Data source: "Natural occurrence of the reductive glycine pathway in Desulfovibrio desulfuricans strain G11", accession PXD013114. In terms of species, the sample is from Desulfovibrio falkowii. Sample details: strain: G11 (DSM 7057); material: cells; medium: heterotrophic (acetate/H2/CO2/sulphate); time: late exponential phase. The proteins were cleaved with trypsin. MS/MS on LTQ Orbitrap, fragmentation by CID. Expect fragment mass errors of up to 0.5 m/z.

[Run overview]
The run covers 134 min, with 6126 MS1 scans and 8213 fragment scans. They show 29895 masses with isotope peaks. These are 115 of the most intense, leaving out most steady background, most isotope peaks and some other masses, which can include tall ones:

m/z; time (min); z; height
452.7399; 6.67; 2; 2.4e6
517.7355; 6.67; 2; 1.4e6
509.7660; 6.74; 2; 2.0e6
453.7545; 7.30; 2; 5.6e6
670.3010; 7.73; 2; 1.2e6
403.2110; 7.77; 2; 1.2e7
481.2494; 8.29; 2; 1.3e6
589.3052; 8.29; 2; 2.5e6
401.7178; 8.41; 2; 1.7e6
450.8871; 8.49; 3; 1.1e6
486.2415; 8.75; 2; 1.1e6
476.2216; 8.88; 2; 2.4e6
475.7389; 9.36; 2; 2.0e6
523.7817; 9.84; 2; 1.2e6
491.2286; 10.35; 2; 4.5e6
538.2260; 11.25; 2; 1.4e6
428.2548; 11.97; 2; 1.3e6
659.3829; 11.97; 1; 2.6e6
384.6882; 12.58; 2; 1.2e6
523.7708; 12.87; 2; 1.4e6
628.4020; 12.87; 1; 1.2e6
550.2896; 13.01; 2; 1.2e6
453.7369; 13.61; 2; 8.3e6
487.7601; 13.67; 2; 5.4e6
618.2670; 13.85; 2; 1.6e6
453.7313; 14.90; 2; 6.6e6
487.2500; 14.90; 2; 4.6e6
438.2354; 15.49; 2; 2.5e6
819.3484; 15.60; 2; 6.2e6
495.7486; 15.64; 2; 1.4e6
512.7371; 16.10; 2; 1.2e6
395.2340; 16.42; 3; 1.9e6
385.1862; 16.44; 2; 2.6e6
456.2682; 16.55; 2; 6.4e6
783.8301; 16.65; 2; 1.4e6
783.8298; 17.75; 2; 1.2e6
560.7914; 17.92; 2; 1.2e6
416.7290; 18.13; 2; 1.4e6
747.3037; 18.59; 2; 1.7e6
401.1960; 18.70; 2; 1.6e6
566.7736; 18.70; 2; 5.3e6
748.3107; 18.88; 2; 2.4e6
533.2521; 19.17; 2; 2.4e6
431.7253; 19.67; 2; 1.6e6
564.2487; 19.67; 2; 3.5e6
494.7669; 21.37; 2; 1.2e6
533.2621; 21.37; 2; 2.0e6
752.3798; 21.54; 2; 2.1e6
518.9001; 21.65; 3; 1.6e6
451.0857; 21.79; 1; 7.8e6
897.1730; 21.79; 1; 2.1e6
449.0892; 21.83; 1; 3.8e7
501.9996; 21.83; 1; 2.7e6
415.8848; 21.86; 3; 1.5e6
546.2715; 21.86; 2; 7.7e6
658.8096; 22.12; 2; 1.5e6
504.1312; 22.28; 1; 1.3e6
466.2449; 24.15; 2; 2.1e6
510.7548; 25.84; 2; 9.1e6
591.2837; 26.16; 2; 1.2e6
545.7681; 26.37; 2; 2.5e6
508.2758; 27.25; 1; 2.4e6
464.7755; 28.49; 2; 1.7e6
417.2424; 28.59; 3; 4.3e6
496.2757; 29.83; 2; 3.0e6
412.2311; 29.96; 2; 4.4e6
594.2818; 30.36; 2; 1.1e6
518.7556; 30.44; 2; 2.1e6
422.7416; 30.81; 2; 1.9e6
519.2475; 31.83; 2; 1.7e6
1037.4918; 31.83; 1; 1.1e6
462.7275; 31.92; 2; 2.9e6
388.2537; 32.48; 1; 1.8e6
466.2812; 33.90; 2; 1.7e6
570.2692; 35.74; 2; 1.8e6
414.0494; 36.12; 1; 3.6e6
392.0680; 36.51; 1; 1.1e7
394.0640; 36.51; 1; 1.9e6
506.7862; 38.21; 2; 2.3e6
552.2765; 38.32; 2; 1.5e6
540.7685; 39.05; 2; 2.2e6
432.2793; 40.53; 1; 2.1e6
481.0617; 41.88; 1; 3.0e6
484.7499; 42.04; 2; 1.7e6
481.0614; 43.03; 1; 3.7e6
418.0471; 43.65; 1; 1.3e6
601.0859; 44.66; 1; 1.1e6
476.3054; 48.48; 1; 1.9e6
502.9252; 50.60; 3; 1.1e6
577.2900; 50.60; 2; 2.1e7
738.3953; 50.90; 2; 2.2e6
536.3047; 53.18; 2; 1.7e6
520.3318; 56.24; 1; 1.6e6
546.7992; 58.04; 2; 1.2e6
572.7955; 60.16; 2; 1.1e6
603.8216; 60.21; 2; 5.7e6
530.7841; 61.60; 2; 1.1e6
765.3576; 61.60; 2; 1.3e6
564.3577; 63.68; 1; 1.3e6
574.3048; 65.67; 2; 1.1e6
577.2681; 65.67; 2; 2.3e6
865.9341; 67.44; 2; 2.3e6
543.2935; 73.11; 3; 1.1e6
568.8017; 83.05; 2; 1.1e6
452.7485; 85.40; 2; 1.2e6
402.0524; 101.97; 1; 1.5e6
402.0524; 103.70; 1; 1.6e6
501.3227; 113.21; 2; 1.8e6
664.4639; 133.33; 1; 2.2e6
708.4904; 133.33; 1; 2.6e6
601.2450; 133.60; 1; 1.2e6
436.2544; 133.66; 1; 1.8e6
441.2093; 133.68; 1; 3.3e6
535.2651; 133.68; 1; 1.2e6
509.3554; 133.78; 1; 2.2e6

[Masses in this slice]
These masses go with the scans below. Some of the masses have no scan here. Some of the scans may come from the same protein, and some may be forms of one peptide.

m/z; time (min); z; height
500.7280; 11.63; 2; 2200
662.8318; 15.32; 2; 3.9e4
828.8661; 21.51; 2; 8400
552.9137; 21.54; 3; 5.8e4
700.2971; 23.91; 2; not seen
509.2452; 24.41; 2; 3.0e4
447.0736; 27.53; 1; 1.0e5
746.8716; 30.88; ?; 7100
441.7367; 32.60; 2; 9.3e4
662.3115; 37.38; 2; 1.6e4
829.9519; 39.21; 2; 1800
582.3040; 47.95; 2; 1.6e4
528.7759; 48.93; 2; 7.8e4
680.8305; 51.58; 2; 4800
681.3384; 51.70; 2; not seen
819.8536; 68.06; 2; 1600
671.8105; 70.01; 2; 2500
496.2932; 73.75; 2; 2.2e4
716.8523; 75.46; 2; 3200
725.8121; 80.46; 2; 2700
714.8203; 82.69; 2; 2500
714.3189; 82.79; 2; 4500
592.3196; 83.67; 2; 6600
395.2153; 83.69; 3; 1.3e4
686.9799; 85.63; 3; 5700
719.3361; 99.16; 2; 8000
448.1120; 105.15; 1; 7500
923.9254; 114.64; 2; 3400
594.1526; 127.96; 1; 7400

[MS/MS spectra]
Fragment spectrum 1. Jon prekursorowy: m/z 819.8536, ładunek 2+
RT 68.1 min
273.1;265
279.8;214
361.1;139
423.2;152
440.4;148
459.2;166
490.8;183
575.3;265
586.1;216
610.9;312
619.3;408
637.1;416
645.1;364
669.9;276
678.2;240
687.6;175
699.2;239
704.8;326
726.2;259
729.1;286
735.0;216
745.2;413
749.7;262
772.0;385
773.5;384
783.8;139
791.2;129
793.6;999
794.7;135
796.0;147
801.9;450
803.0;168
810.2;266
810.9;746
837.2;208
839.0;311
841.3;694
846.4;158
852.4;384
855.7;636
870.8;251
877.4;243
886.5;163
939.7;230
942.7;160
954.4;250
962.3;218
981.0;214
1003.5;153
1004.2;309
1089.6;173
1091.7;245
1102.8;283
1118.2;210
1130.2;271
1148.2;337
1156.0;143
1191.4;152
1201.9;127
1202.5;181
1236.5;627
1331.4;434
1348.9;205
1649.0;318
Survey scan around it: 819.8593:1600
Peak assignments: nothing assigned
Best hit: unidentified

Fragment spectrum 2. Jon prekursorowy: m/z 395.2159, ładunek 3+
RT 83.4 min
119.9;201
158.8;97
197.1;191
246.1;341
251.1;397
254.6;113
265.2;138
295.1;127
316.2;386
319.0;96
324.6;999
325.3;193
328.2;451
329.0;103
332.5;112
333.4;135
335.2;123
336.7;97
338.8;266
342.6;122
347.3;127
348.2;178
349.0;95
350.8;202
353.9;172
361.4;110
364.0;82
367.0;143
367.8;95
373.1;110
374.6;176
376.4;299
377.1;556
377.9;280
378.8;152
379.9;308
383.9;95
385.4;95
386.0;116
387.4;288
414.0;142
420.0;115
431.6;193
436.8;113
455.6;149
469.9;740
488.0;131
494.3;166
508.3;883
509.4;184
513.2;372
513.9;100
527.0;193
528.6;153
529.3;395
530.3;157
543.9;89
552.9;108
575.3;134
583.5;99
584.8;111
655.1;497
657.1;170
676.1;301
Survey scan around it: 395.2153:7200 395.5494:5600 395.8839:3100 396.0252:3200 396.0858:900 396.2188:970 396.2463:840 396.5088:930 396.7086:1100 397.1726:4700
Peak assignments: y2 246.1 | y4 508.3 | y5²⁺ 328.2 | y8²⁺ 513.2 | b5 529.3 | b5²⁺ 265.2 | b6²⁺ 338.8 | b8²⁺ 469.9 | y4 M+1 509.4 | b5 M+1 530.3
Best hit: SAKEIFFDVK, confident
Source protein: Chaperonin GroEL (groL, A0ABQ0E6C8)

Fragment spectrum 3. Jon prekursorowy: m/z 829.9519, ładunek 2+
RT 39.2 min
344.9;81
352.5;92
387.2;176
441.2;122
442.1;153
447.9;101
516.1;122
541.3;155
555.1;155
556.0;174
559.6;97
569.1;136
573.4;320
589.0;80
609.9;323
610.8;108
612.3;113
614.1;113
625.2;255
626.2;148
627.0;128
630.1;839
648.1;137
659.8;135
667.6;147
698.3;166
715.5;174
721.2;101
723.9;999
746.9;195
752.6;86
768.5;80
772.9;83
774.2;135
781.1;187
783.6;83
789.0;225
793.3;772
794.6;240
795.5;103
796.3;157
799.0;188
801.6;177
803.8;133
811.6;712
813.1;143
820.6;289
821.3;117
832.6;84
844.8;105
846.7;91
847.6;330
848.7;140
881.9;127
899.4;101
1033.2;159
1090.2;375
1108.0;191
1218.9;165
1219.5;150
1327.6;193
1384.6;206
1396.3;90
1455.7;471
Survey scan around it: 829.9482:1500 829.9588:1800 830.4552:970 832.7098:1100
Peak assignments: y9 847.6 | y11 1090.2 | y12²⁺ 609.9 | y13²⁺ 667.6 | y14²⁺ 723.9 | b4 441.2 | b5 569.1 | b6 698.3 | b12 1327.6 | b13 1384.6 | b14 1455.7 | a5 541.3 | y9 M+1 848.7
Best hit: IVIDKENTTVVDGAGK, confident
Source protein: Chaperonin GroEL (groL, A0ABQ0E6C8)

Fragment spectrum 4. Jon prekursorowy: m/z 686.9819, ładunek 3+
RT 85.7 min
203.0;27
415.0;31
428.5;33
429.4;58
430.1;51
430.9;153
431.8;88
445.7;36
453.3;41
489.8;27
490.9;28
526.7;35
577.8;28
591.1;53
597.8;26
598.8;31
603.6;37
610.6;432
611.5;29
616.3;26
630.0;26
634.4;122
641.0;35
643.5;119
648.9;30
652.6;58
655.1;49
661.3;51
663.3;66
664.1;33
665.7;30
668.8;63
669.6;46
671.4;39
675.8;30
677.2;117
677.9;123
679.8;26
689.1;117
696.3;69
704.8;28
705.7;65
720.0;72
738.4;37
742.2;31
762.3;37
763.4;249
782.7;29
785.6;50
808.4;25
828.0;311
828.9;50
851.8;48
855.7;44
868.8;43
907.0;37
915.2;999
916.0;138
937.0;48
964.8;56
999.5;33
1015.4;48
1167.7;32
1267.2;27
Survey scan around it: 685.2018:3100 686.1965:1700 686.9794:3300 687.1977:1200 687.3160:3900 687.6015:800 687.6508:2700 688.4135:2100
Peak assignments: y12²⁺ 763.4 | y13²⁺ 828.0 | y14²⁺ 915.2 | y14³⁺ 610.6 | y15³⁺ 643.5 | b9²⁺ 577.8 | b10²⁺ 634.4 | y5-H2O 661.3 | y11-H2O²⁺ 689.1 | b6-H2O 762.3
Best hit: MVC(pam)EMDNPYILC(pam)TEKK, confident
Source protein: Chaperonin GroEL (groL, A0ABQ0E6C8)

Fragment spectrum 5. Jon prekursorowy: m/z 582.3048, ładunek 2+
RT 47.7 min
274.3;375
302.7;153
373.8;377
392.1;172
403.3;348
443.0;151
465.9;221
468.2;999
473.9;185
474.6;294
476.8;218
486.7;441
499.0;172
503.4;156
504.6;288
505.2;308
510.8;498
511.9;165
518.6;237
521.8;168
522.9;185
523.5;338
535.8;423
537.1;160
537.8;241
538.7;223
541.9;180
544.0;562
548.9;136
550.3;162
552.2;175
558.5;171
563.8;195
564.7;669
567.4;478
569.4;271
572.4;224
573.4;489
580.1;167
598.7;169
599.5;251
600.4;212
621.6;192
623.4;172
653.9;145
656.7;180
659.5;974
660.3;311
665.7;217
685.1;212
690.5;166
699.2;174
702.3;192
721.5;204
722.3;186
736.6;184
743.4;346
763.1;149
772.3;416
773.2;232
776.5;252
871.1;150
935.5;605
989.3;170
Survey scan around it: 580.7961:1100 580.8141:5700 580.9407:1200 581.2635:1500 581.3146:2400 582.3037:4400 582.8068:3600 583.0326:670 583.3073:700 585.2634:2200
Peak assignments: y2 274.3 | y3 403.3 | y6 659.5 | y7 772.3 | y8 935.5 | y8²⁺ 468.2 | b3 392.1 | b4 505.2 | b6 690.5 | b7-H2O 743.4 | parent-H2O²⁺ 573.4 | y6 M+1 660.3 | y7 M+1 773.2
Best hit: EVYLGQAEVR, confident
Source protein: Translation initiation factor IF-2 (infB, A0ABQ0EC48)

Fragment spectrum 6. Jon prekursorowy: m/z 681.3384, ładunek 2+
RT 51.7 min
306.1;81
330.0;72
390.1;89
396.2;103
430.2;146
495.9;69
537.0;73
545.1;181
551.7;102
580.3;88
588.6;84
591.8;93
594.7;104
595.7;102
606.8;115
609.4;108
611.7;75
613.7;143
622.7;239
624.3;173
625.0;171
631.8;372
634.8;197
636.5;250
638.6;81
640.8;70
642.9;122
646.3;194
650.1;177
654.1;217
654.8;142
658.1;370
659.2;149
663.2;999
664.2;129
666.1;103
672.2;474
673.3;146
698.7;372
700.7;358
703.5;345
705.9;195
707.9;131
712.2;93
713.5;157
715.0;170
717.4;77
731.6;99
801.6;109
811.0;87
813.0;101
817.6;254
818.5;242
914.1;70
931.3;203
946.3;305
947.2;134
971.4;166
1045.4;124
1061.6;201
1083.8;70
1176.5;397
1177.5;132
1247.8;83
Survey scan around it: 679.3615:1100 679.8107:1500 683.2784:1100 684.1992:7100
Peak assignments: y4 430.2 | y5 545.1 | y7 703.5 | y8 817.6 | y9 946.3 | y10 1061.6 | y11 1176.5 | y12 1247.8 | y12²⁺ 624.3 | b6 658.1 | b9 931.3 | b9-NH3 914.1 | parent-H2O²⁺ 672.2 | b6 M+1 659.2 | y9 M+1 947.2 | y11 M+1 1177.5
Best hit: LADDENASDLGLK as its M+1 isotope, confident
Source protein: Beta-ketoacyl-[acyl-carrier-protein] synthase III (fabH, A0ABQ0E6K3)

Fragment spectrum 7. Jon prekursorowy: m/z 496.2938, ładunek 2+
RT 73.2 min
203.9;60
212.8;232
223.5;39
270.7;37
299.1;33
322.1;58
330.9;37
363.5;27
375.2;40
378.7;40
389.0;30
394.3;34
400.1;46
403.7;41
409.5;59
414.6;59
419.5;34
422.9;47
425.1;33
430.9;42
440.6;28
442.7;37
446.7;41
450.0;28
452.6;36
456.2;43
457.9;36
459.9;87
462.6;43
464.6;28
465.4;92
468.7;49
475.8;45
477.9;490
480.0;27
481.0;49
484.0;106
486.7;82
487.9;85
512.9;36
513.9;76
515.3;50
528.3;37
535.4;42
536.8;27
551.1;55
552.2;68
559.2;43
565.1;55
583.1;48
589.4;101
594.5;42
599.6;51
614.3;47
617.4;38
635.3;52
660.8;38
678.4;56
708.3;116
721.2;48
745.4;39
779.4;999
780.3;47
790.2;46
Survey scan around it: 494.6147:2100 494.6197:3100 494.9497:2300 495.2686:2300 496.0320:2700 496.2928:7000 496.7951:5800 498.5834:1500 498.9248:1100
Peak assignments: y6 708.3 | y7 779.4 | b2 212.8 | y7 M+1 780.3
Best hit: VLADLAVYK, probable
Source protein: Large ribosomal subunit protein bL20 (rplT, A0ABQ0EAR8)

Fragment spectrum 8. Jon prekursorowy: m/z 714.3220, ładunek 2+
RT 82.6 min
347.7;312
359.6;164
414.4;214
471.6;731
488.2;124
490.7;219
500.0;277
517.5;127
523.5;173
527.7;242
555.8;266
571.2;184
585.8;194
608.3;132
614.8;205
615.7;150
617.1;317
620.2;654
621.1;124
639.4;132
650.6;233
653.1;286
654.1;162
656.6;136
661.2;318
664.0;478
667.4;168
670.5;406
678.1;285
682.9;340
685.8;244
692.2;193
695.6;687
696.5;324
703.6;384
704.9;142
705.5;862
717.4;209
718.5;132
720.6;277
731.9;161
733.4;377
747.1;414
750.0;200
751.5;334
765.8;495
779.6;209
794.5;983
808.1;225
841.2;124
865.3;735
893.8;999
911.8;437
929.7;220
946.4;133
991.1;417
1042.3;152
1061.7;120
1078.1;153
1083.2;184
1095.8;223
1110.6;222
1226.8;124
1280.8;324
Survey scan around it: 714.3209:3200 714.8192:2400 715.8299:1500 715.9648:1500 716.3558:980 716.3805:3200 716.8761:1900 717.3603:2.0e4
Peak assignments: y6 620.2 | y7 794.5 | y12²⁺ 650.6 | b8 865.3 | y10-NH3 1110.6 | parent-H2O²⁺ 705.5 | y6 M+1 621.1
Best hit: QGDSFVC(pam)GPFSGR, probable
Source protein: Translation initiation factor IF-2 (infB, A0ABQ0EC48)

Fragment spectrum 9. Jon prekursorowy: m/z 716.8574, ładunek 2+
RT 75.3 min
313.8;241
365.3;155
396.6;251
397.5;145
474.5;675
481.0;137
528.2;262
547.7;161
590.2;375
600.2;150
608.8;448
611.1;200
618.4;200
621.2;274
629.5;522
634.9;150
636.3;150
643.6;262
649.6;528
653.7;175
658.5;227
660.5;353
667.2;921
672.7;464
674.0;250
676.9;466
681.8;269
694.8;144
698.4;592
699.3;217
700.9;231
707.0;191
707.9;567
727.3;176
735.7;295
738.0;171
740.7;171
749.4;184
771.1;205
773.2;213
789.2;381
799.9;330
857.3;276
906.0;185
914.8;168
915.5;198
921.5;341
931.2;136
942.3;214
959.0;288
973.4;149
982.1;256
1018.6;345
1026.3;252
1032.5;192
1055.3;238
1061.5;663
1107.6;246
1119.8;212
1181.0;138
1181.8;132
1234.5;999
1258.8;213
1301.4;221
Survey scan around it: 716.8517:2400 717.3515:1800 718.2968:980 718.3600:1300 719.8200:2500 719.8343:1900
Peak assignments: y4 474.5 | y5 660.5 | y6 789.2 | y8 1018.6 | y9 1119.8 | y10 1234.5 | y11²⁺ 667.2 | b7 773.2 | parent-H2O²⁺ 707.9
Best hit: VVDTNDEWIVSR, confident
Source protein: Beta-ketoacyl-[acyl-carrier-protein] synthase III (fabH, A0ABQ0E6K3)

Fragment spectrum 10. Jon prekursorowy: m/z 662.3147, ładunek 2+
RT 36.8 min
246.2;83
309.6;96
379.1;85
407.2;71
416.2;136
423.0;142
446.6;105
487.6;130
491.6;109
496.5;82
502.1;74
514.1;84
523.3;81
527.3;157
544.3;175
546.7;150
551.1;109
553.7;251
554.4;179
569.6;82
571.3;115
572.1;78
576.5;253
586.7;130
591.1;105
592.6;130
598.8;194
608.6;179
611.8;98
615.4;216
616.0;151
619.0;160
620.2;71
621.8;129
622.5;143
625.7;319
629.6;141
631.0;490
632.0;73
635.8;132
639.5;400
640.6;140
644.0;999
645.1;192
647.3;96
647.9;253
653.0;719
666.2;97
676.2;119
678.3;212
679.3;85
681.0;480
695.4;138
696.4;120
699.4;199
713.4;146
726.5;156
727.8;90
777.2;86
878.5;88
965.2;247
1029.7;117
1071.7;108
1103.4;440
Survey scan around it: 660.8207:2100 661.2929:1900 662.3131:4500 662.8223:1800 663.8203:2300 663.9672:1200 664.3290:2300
Peak assignments: y2 246.2 | y6 676.2 | y12²⁺ 619.0 | b9 878.5 | b5-H2O 416.2 | parent-H2O²⁺ 653.0
Best hit: SMAGSLTTEEAAR, probable
Source protein: Translation initiation factor IF-2 (infB, A0ABQ0EC48)

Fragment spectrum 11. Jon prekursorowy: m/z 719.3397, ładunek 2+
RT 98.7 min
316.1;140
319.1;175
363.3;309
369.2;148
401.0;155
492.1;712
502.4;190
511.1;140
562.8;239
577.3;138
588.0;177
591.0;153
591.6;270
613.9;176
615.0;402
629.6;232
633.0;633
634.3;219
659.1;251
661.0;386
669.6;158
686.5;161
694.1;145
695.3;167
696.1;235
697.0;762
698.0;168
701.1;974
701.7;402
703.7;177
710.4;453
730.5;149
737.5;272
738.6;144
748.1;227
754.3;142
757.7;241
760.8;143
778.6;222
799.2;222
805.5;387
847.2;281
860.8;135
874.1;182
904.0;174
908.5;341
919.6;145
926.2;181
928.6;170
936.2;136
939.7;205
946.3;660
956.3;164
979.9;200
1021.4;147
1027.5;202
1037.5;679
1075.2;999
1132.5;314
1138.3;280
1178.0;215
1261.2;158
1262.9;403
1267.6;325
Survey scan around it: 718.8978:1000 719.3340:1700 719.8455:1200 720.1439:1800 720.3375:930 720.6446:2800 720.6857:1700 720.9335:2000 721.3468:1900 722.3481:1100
Peak assignments: y3 363.3 | y4 492.1 | y7 805.5 | y8 936.2 | y9 1037.5 | y11 1267.6 | y11²⁺ 634.3 | b4 401.0 | b5 502.4 | b7 748.1 | b8 847.2 | b9 946.3 | b11 1132.5 | parent-H2O²⁺ 710.4
Best hit: GLETTMDVVEGMR, confident
Source protein: Chaperonin GroEL (groL, A0ABQ0E6C8)

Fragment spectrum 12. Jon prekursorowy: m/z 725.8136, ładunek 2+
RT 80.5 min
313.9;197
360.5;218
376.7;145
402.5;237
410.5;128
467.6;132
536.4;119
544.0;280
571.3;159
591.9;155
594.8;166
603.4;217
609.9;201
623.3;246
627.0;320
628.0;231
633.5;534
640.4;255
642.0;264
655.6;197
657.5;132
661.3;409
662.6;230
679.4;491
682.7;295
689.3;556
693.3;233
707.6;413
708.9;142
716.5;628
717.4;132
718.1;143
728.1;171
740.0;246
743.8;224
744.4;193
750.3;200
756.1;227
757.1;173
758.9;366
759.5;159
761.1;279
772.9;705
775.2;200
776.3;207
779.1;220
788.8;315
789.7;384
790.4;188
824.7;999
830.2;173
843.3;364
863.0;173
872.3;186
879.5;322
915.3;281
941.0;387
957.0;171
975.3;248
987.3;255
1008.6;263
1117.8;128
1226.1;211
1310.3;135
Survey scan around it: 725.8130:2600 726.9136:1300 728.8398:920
Peak assignments: y6 661.3 | y8 987.3 | y10²⁺ 603.4 | b5 627.0 | b6 790.4 | parent-H2O²⁺ 716.5
Best hit: MNFAYYPGC(pam)SAR, probable
Source protein: CoB--CoM heterodisulfide reductase iron-sulfur subunit B family protein (Defa_00870, A0ABQ0E4D2)

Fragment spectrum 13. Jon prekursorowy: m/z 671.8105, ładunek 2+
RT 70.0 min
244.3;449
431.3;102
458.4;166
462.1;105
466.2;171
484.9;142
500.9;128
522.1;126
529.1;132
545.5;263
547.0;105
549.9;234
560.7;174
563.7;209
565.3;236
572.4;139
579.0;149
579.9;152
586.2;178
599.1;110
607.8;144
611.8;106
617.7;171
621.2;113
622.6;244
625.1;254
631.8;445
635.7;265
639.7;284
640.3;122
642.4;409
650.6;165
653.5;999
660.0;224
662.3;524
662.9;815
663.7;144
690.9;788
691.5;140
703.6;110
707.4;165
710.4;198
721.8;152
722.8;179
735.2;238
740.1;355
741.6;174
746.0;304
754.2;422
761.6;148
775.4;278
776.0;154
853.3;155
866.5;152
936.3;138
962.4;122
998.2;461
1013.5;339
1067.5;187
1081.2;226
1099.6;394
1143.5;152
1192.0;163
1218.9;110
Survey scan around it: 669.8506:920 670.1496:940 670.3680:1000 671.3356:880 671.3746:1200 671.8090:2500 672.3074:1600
Peak assignments: y2 244.3 | y4 458.4 | y9 1067.5 | b10 1099.6 | parent-H2O²⁺ 662.9
Best hit: AGFSEDDYLTPK, confident
Source protein: Translation initiation factor IF-2 (infB, A0ABQ0EC48)

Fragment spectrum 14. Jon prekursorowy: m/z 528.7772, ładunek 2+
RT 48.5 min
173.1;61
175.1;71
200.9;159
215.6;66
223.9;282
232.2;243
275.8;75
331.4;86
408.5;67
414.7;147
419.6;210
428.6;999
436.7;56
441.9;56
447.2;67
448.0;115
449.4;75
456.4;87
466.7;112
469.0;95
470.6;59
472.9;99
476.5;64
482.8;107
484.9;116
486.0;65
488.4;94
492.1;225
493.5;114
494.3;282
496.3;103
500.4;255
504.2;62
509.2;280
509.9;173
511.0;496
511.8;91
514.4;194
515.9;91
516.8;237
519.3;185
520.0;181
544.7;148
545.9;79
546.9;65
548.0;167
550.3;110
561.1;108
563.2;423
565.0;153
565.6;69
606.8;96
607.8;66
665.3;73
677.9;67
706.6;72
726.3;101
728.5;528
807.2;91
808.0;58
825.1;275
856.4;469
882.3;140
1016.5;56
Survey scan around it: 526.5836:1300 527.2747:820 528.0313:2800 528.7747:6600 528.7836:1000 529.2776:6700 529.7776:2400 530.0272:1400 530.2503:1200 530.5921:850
Peak assignments: y1 175.1 | y2 232.2 | y4 494.3 | y5 565.0 | y6 728.5 | y7 856.4 | y7²⁺ 428.6 | b2 200.9 | b4 492.1 | b5 563.2 | b6 726.3 | b8 882.3 | b7-H2O 807.2 | a2 173.1 | parent-H2O²⁺ 520.0
Best hit: SLQYAYVGR, confident
Source protein: Large ribosomal subunit protein bL20 (rplT, A0ABQ0EAR8)

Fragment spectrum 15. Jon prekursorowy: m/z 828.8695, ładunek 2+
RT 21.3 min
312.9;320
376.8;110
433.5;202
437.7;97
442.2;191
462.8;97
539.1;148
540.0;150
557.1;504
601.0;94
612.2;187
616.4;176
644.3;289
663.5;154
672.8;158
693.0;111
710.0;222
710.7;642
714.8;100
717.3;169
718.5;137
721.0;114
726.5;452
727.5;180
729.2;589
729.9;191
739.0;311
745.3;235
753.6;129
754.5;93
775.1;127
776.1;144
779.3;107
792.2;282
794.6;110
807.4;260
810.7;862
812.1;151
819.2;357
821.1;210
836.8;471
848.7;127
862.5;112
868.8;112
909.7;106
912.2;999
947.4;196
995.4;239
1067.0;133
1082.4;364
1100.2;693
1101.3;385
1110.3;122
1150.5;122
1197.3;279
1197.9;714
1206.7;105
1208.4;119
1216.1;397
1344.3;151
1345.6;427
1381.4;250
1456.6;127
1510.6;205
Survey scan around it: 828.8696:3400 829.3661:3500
Peak assignments: y5 710.0 | y7 912.2 | y9 1100.2 | y11 1344.3 | y11²⁺ 672.8 | y12²⁺ 729.2 | b3 312.9 | b4 442.2 | b5 557.1 | b6 644.3 | b7 745.3 | b9 947.4 | b10 1110.3 | b12 1381.4 | b13 1510.6 | y8-H2O 995.4 | b5-H2O 539.1 | b5-NH3 540.0 | b11-NH3 1208.4 | y10-H2O or a11 1197.3 | y9 M+1 1101.3
Best hit: AQIEDSTSDYDREK, confident
Source protein: Chaperonin GroEL (groL, A0ABQ0E6C8)

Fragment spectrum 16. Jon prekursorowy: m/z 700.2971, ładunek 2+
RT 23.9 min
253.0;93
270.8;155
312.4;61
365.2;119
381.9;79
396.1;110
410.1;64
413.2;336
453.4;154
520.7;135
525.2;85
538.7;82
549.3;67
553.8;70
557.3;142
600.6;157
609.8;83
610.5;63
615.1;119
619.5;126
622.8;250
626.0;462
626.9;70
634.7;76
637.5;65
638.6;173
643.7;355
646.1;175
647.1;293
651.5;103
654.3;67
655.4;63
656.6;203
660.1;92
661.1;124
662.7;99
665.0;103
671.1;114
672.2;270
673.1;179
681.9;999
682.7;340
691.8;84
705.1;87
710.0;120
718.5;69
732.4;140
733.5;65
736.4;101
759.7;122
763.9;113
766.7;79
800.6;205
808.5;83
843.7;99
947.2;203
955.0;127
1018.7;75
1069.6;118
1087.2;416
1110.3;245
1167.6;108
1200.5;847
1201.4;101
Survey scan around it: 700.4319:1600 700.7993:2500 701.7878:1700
Compared with scan 15, this peptide measures about 257.14 Da lighter. Shared peaks include scan 15's b5, b9 and b10. Shifted by that mass, divided by the ion's charge: scan 15's y11 to 1087.2 (y9 here), y12²⁺ to 600.6 (y10²⁺ here).
Peak assignments: y9 1087.2 | y10 1200.5 | y10²⁺ 600.6 | y11²⁺ 665.0 | b5 557.3 | b9 947.2 | b10 1110.3 | y7-H2O²⁺ 413.2 | y10 M+1 1201.4
Best hit: AQIEDSTSDYDR, probable
Source protein: Chaperonin GroEL (groL, A0ABQ0E6C8)

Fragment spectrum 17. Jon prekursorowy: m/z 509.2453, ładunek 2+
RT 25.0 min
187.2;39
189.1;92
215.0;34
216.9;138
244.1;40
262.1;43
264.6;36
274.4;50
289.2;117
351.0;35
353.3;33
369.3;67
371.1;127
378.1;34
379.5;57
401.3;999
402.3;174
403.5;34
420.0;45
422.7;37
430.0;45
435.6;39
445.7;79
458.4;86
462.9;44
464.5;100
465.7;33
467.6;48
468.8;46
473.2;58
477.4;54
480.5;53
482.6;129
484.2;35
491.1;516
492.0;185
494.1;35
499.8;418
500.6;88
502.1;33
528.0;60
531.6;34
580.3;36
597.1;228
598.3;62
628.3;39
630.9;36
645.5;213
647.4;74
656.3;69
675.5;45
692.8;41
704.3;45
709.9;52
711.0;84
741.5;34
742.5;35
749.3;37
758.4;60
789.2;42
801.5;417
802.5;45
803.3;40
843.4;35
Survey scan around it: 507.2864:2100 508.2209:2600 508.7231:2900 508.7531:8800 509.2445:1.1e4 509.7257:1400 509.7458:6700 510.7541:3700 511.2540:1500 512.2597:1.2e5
Peak assignments: y2 274.4 | y6 704.3 | y7 801.5 | b2 216.9 | b8 843.4 | y3-H2O 371.1 | a2 189.1 | b4 or y7²⁺ 401.3 | parent-H2O²⁺ 499.8 | y7 M+1 802.5
Best hit: SEPSDLDVR, confident
Source protein: DUF4198 domain-containing protein (Defa_18870, A0ABQ0E9L1)

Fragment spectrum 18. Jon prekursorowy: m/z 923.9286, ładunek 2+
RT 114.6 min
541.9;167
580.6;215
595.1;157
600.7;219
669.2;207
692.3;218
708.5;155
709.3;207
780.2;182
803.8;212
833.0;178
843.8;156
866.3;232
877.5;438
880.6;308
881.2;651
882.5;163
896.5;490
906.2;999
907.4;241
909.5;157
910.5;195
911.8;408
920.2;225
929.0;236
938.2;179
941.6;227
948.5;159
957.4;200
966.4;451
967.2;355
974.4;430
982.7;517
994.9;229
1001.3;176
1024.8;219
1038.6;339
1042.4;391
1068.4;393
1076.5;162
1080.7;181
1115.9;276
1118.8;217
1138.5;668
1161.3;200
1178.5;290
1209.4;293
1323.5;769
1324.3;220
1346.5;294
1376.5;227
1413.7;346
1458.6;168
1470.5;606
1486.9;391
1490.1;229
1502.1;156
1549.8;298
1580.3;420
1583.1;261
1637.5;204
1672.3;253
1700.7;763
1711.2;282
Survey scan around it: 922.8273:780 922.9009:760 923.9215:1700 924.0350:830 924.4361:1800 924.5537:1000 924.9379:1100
Peak assignments: y8 966.4 | y10 1138.5 | y11 1209.4 | y12 1323.5 | y13 1470.5 | y16²⁺ 866.3 | b9 881.2 | b10 938.2 | b16 1700.7 | b7-NH3 692.3 | b10-H2O 920.2 | y6 or b8 780.2 | y8 M+1 967.2
Best hit: DGFGFNAATGEYEDLIK, confident
Source protein: Chaperonin GroEL (groL, A0ABQ0E6C8)

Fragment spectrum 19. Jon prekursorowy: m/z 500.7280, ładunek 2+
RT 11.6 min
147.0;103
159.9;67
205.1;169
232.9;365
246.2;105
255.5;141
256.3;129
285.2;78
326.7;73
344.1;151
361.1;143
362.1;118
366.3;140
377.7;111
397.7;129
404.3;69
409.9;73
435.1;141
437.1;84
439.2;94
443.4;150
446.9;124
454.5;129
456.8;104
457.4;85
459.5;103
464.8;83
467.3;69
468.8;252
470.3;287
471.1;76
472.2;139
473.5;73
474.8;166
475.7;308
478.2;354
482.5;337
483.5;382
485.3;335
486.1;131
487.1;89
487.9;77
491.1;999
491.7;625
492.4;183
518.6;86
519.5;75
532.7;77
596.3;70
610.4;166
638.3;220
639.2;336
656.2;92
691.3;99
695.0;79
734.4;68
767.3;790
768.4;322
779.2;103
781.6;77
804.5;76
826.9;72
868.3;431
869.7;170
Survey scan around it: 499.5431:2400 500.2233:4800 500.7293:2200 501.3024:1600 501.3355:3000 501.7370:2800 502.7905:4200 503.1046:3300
Peak assignments: y1 147.0 | y3 404.3 | y5 638.3 | y6 767.3 | y7 868.3 | b2 232.9 | b5 596.3 | b3-H2O 344.1 | a2 205.1 | parent-H2O²⁺ 491.1 | y6 M+1 768.4
Best hit: MTEYAEQK as its M+1 isotope, confident
Source protein: Dihydroorotate dehydrogenase electron transfer subunit (Defa_29340, A0ABQ0ECR9)

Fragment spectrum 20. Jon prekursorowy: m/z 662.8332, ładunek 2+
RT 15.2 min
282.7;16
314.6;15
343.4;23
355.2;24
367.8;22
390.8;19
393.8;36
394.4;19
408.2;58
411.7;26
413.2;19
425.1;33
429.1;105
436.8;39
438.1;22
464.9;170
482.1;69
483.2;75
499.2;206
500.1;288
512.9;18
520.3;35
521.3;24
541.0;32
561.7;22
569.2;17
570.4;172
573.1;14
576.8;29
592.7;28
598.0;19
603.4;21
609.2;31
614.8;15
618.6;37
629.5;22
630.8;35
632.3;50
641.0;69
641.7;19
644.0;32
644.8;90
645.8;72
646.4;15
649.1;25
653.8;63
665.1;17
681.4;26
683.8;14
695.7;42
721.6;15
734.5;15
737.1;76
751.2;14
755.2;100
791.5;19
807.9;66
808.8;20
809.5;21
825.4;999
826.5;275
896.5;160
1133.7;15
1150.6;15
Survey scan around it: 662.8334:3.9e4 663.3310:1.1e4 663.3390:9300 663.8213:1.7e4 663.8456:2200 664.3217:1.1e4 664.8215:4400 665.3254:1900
Peak assignments: y4 499.2 | y5 570.4 | y8 825.4 | y9 896.5 | b5 429.1 | b6 500.1 | b9 755.2 | b6-NH3 483.2 | parent-H2O²⁺ 653.8
Best hit: ADGGQAPSAAPQVR, confident
Source protein: Translation initiation factor IF-2 (infB, A0ABQ0EC48)

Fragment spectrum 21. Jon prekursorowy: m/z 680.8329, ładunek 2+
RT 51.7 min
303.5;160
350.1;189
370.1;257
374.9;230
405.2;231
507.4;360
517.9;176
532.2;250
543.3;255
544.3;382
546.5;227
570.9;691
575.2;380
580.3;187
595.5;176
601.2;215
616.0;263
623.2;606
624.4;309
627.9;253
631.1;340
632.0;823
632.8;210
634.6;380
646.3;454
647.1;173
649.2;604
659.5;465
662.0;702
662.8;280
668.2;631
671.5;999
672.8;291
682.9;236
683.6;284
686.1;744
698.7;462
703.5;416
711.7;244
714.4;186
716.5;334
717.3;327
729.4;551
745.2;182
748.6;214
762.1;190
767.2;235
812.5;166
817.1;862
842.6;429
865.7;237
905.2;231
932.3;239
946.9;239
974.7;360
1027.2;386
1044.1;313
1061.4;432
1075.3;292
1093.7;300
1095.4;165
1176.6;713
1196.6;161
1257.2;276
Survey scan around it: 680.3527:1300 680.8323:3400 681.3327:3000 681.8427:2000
Peak assignments: y7 703.5 | y11 1176.6 | b5 544.3 | b7 729.4 | b12-H2O 1196.6 | parent-H2O²⁺ 671.5
Best hit: LADDENASDLGLK, confident
Source protein: Beta-ketoacyl-[acyl-carrier-protein] synthase III (fabH, A0ABQ0E6K3)

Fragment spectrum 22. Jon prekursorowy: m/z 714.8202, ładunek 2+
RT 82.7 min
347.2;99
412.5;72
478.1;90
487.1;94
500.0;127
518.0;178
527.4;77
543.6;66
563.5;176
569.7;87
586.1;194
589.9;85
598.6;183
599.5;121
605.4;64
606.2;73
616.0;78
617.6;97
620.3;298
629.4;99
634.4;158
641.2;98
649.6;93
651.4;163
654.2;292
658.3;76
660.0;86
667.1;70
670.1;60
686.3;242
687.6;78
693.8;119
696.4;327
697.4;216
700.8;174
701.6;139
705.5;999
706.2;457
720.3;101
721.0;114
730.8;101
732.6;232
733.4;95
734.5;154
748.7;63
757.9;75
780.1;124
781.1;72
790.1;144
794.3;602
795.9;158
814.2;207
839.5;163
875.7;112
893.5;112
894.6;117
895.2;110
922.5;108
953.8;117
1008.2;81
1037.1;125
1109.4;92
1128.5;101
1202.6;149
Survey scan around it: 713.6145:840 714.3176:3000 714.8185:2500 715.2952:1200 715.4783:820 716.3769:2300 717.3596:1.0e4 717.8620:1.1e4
Peak assignments: y5 563.5 | y6 620.3 | y7 794.3 | y8 893.5 | b6 634.4 | b10 1109.4 | a6 606.2 | parent-H2O²⁺ 705.5 | parent-NH3²⁺ 706.2
Best hit: QGDSFVC(pam)GPFSGR as its M+1 isotope, likely
Source protein: Translation initiation factor IF-2 (infB, A0ABQ0EC48), if the peptide is right

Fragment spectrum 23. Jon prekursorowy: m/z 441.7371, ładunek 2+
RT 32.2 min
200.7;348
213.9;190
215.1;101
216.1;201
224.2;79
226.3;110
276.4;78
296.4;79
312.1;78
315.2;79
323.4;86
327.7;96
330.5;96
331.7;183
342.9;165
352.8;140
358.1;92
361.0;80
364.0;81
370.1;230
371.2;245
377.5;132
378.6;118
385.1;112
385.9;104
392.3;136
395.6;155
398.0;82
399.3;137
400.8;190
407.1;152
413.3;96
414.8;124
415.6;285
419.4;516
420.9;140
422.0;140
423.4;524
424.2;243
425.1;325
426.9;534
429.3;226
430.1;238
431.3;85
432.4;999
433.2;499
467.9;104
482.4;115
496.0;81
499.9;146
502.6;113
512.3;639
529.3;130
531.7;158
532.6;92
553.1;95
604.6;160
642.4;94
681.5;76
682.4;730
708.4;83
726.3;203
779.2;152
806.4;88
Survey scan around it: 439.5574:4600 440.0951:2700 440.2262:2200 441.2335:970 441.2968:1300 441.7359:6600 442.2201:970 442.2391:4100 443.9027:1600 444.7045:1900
Peak assignments: y3 425.1 | y4 512.3 | y6 682.4 | b4 371.2 | b7 708.4 | y3-H2O 407.1 | parent-H2O²⁺ 432.4
Best hit: LSGLSYSR, probable
Source protein: Large ribosomal subunit protein bL20 (rplT, A0ABQ0EAR8)

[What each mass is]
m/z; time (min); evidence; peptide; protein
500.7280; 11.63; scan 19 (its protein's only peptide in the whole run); MTEYAEQK as its M+1 isotope; Dihydroorotate dehydrogenase electron transfer subunit (A0ABQ0ECR9) (rests on one peptide)
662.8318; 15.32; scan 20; ADGGQAPSAAPQVR; infB
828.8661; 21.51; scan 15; AQIEDSTSDYDREK; groL
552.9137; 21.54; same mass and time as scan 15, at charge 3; AQIEDSTSDYDREK; groL
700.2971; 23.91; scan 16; AQIEDSTSDYDR; groL
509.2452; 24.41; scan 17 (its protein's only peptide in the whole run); SEPSDLDVR; DUF4198 domain-containing protein (A0ABQ0E9L1) (rests on one peptide)
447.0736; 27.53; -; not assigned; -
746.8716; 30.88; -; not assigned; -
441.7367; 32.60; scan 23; LSGLSYSR; rplT
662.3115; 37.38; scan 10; SMAGSLTTEEAAR; infB
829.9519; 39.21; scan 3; IVIDKENTTVVDGAGK; groL
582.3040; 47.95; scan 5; EVYLGQAEVR; infB
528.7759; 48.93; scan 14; SLQYAYVGR; rplT
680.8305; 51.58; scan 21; LADDENASDLGLK; fabH
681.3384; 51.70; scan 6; LADDENASDLGLK as its M+1 isotope; fabH
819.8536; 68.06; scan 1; not assigned; -
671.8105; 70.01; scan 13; AGFSEDDYLTPK; infB
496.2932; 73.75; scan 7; VLADLAVYK; rplT
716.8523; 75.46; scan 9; VVDTNDEWIVSR; fabH
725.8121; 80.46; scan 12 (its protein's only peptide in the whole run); MNFAYYPGC(pam)SAR; CoB--CoM heterodisulfide reductase iron-sulfur subunit B family protein (A0ABQ0E4D2) (rests on one peptide)
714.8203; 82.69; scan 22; QGDSFVC(pam)GPFSGR as its M+1 isotope (uncertain); infB, if the peptide is right
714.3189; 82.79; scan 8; QGDSFVC(pam)GPFSGR; infB
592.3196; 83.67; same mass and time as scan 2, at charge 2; SAKEIFFDVK; groL
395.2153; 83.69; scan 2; SAKEIFFDVK; groL
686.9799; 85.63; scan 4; MVC(pam)EMDNPYILC(pam)TEKK; groL
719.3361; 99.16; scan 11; GLETTMDVVEGMR; groL
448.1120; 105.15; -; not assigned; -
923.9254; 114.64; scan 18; DGFGFNAATGEYEDLIK; groL
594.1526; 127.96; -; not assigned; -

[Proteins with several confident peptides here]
- Scans 2, 3, 4, 11, 15, 16 and 18: 7 peptides of Chaperonin GroEL (groL, A0ABQ0E6C8). These scans cover residues 2-11, 182-194, 211-226, 323-338, 351-364 and 474-490 of its 549 residues.
- Scans 5, 8, 10, 13 and 20: 5 peptides of Translation initiation factor IF-2 (infB, A0ABQ0EC48). These scans cover residues 36-48, 267-280, 475-486, 700-712 and 900-909 of its 997 residues. Scan 22 may belong here too.
- Scans 6, 9 and 21: 2 peptides of Beta-ketoacyl-[acyl-carrier-protein] synthase III (fabH, A0ABQ0E6K3). These scans cover residues 27-38 and 47-59 of its 328 residues.
- Scans 7, 14 and 23: 3 peptides of Large ribosomal subunit protein bL20 (rplT, A0ABQ0EAR8). These scans cover residues 41-49, 70-77 and 93-101 of its 118 residues.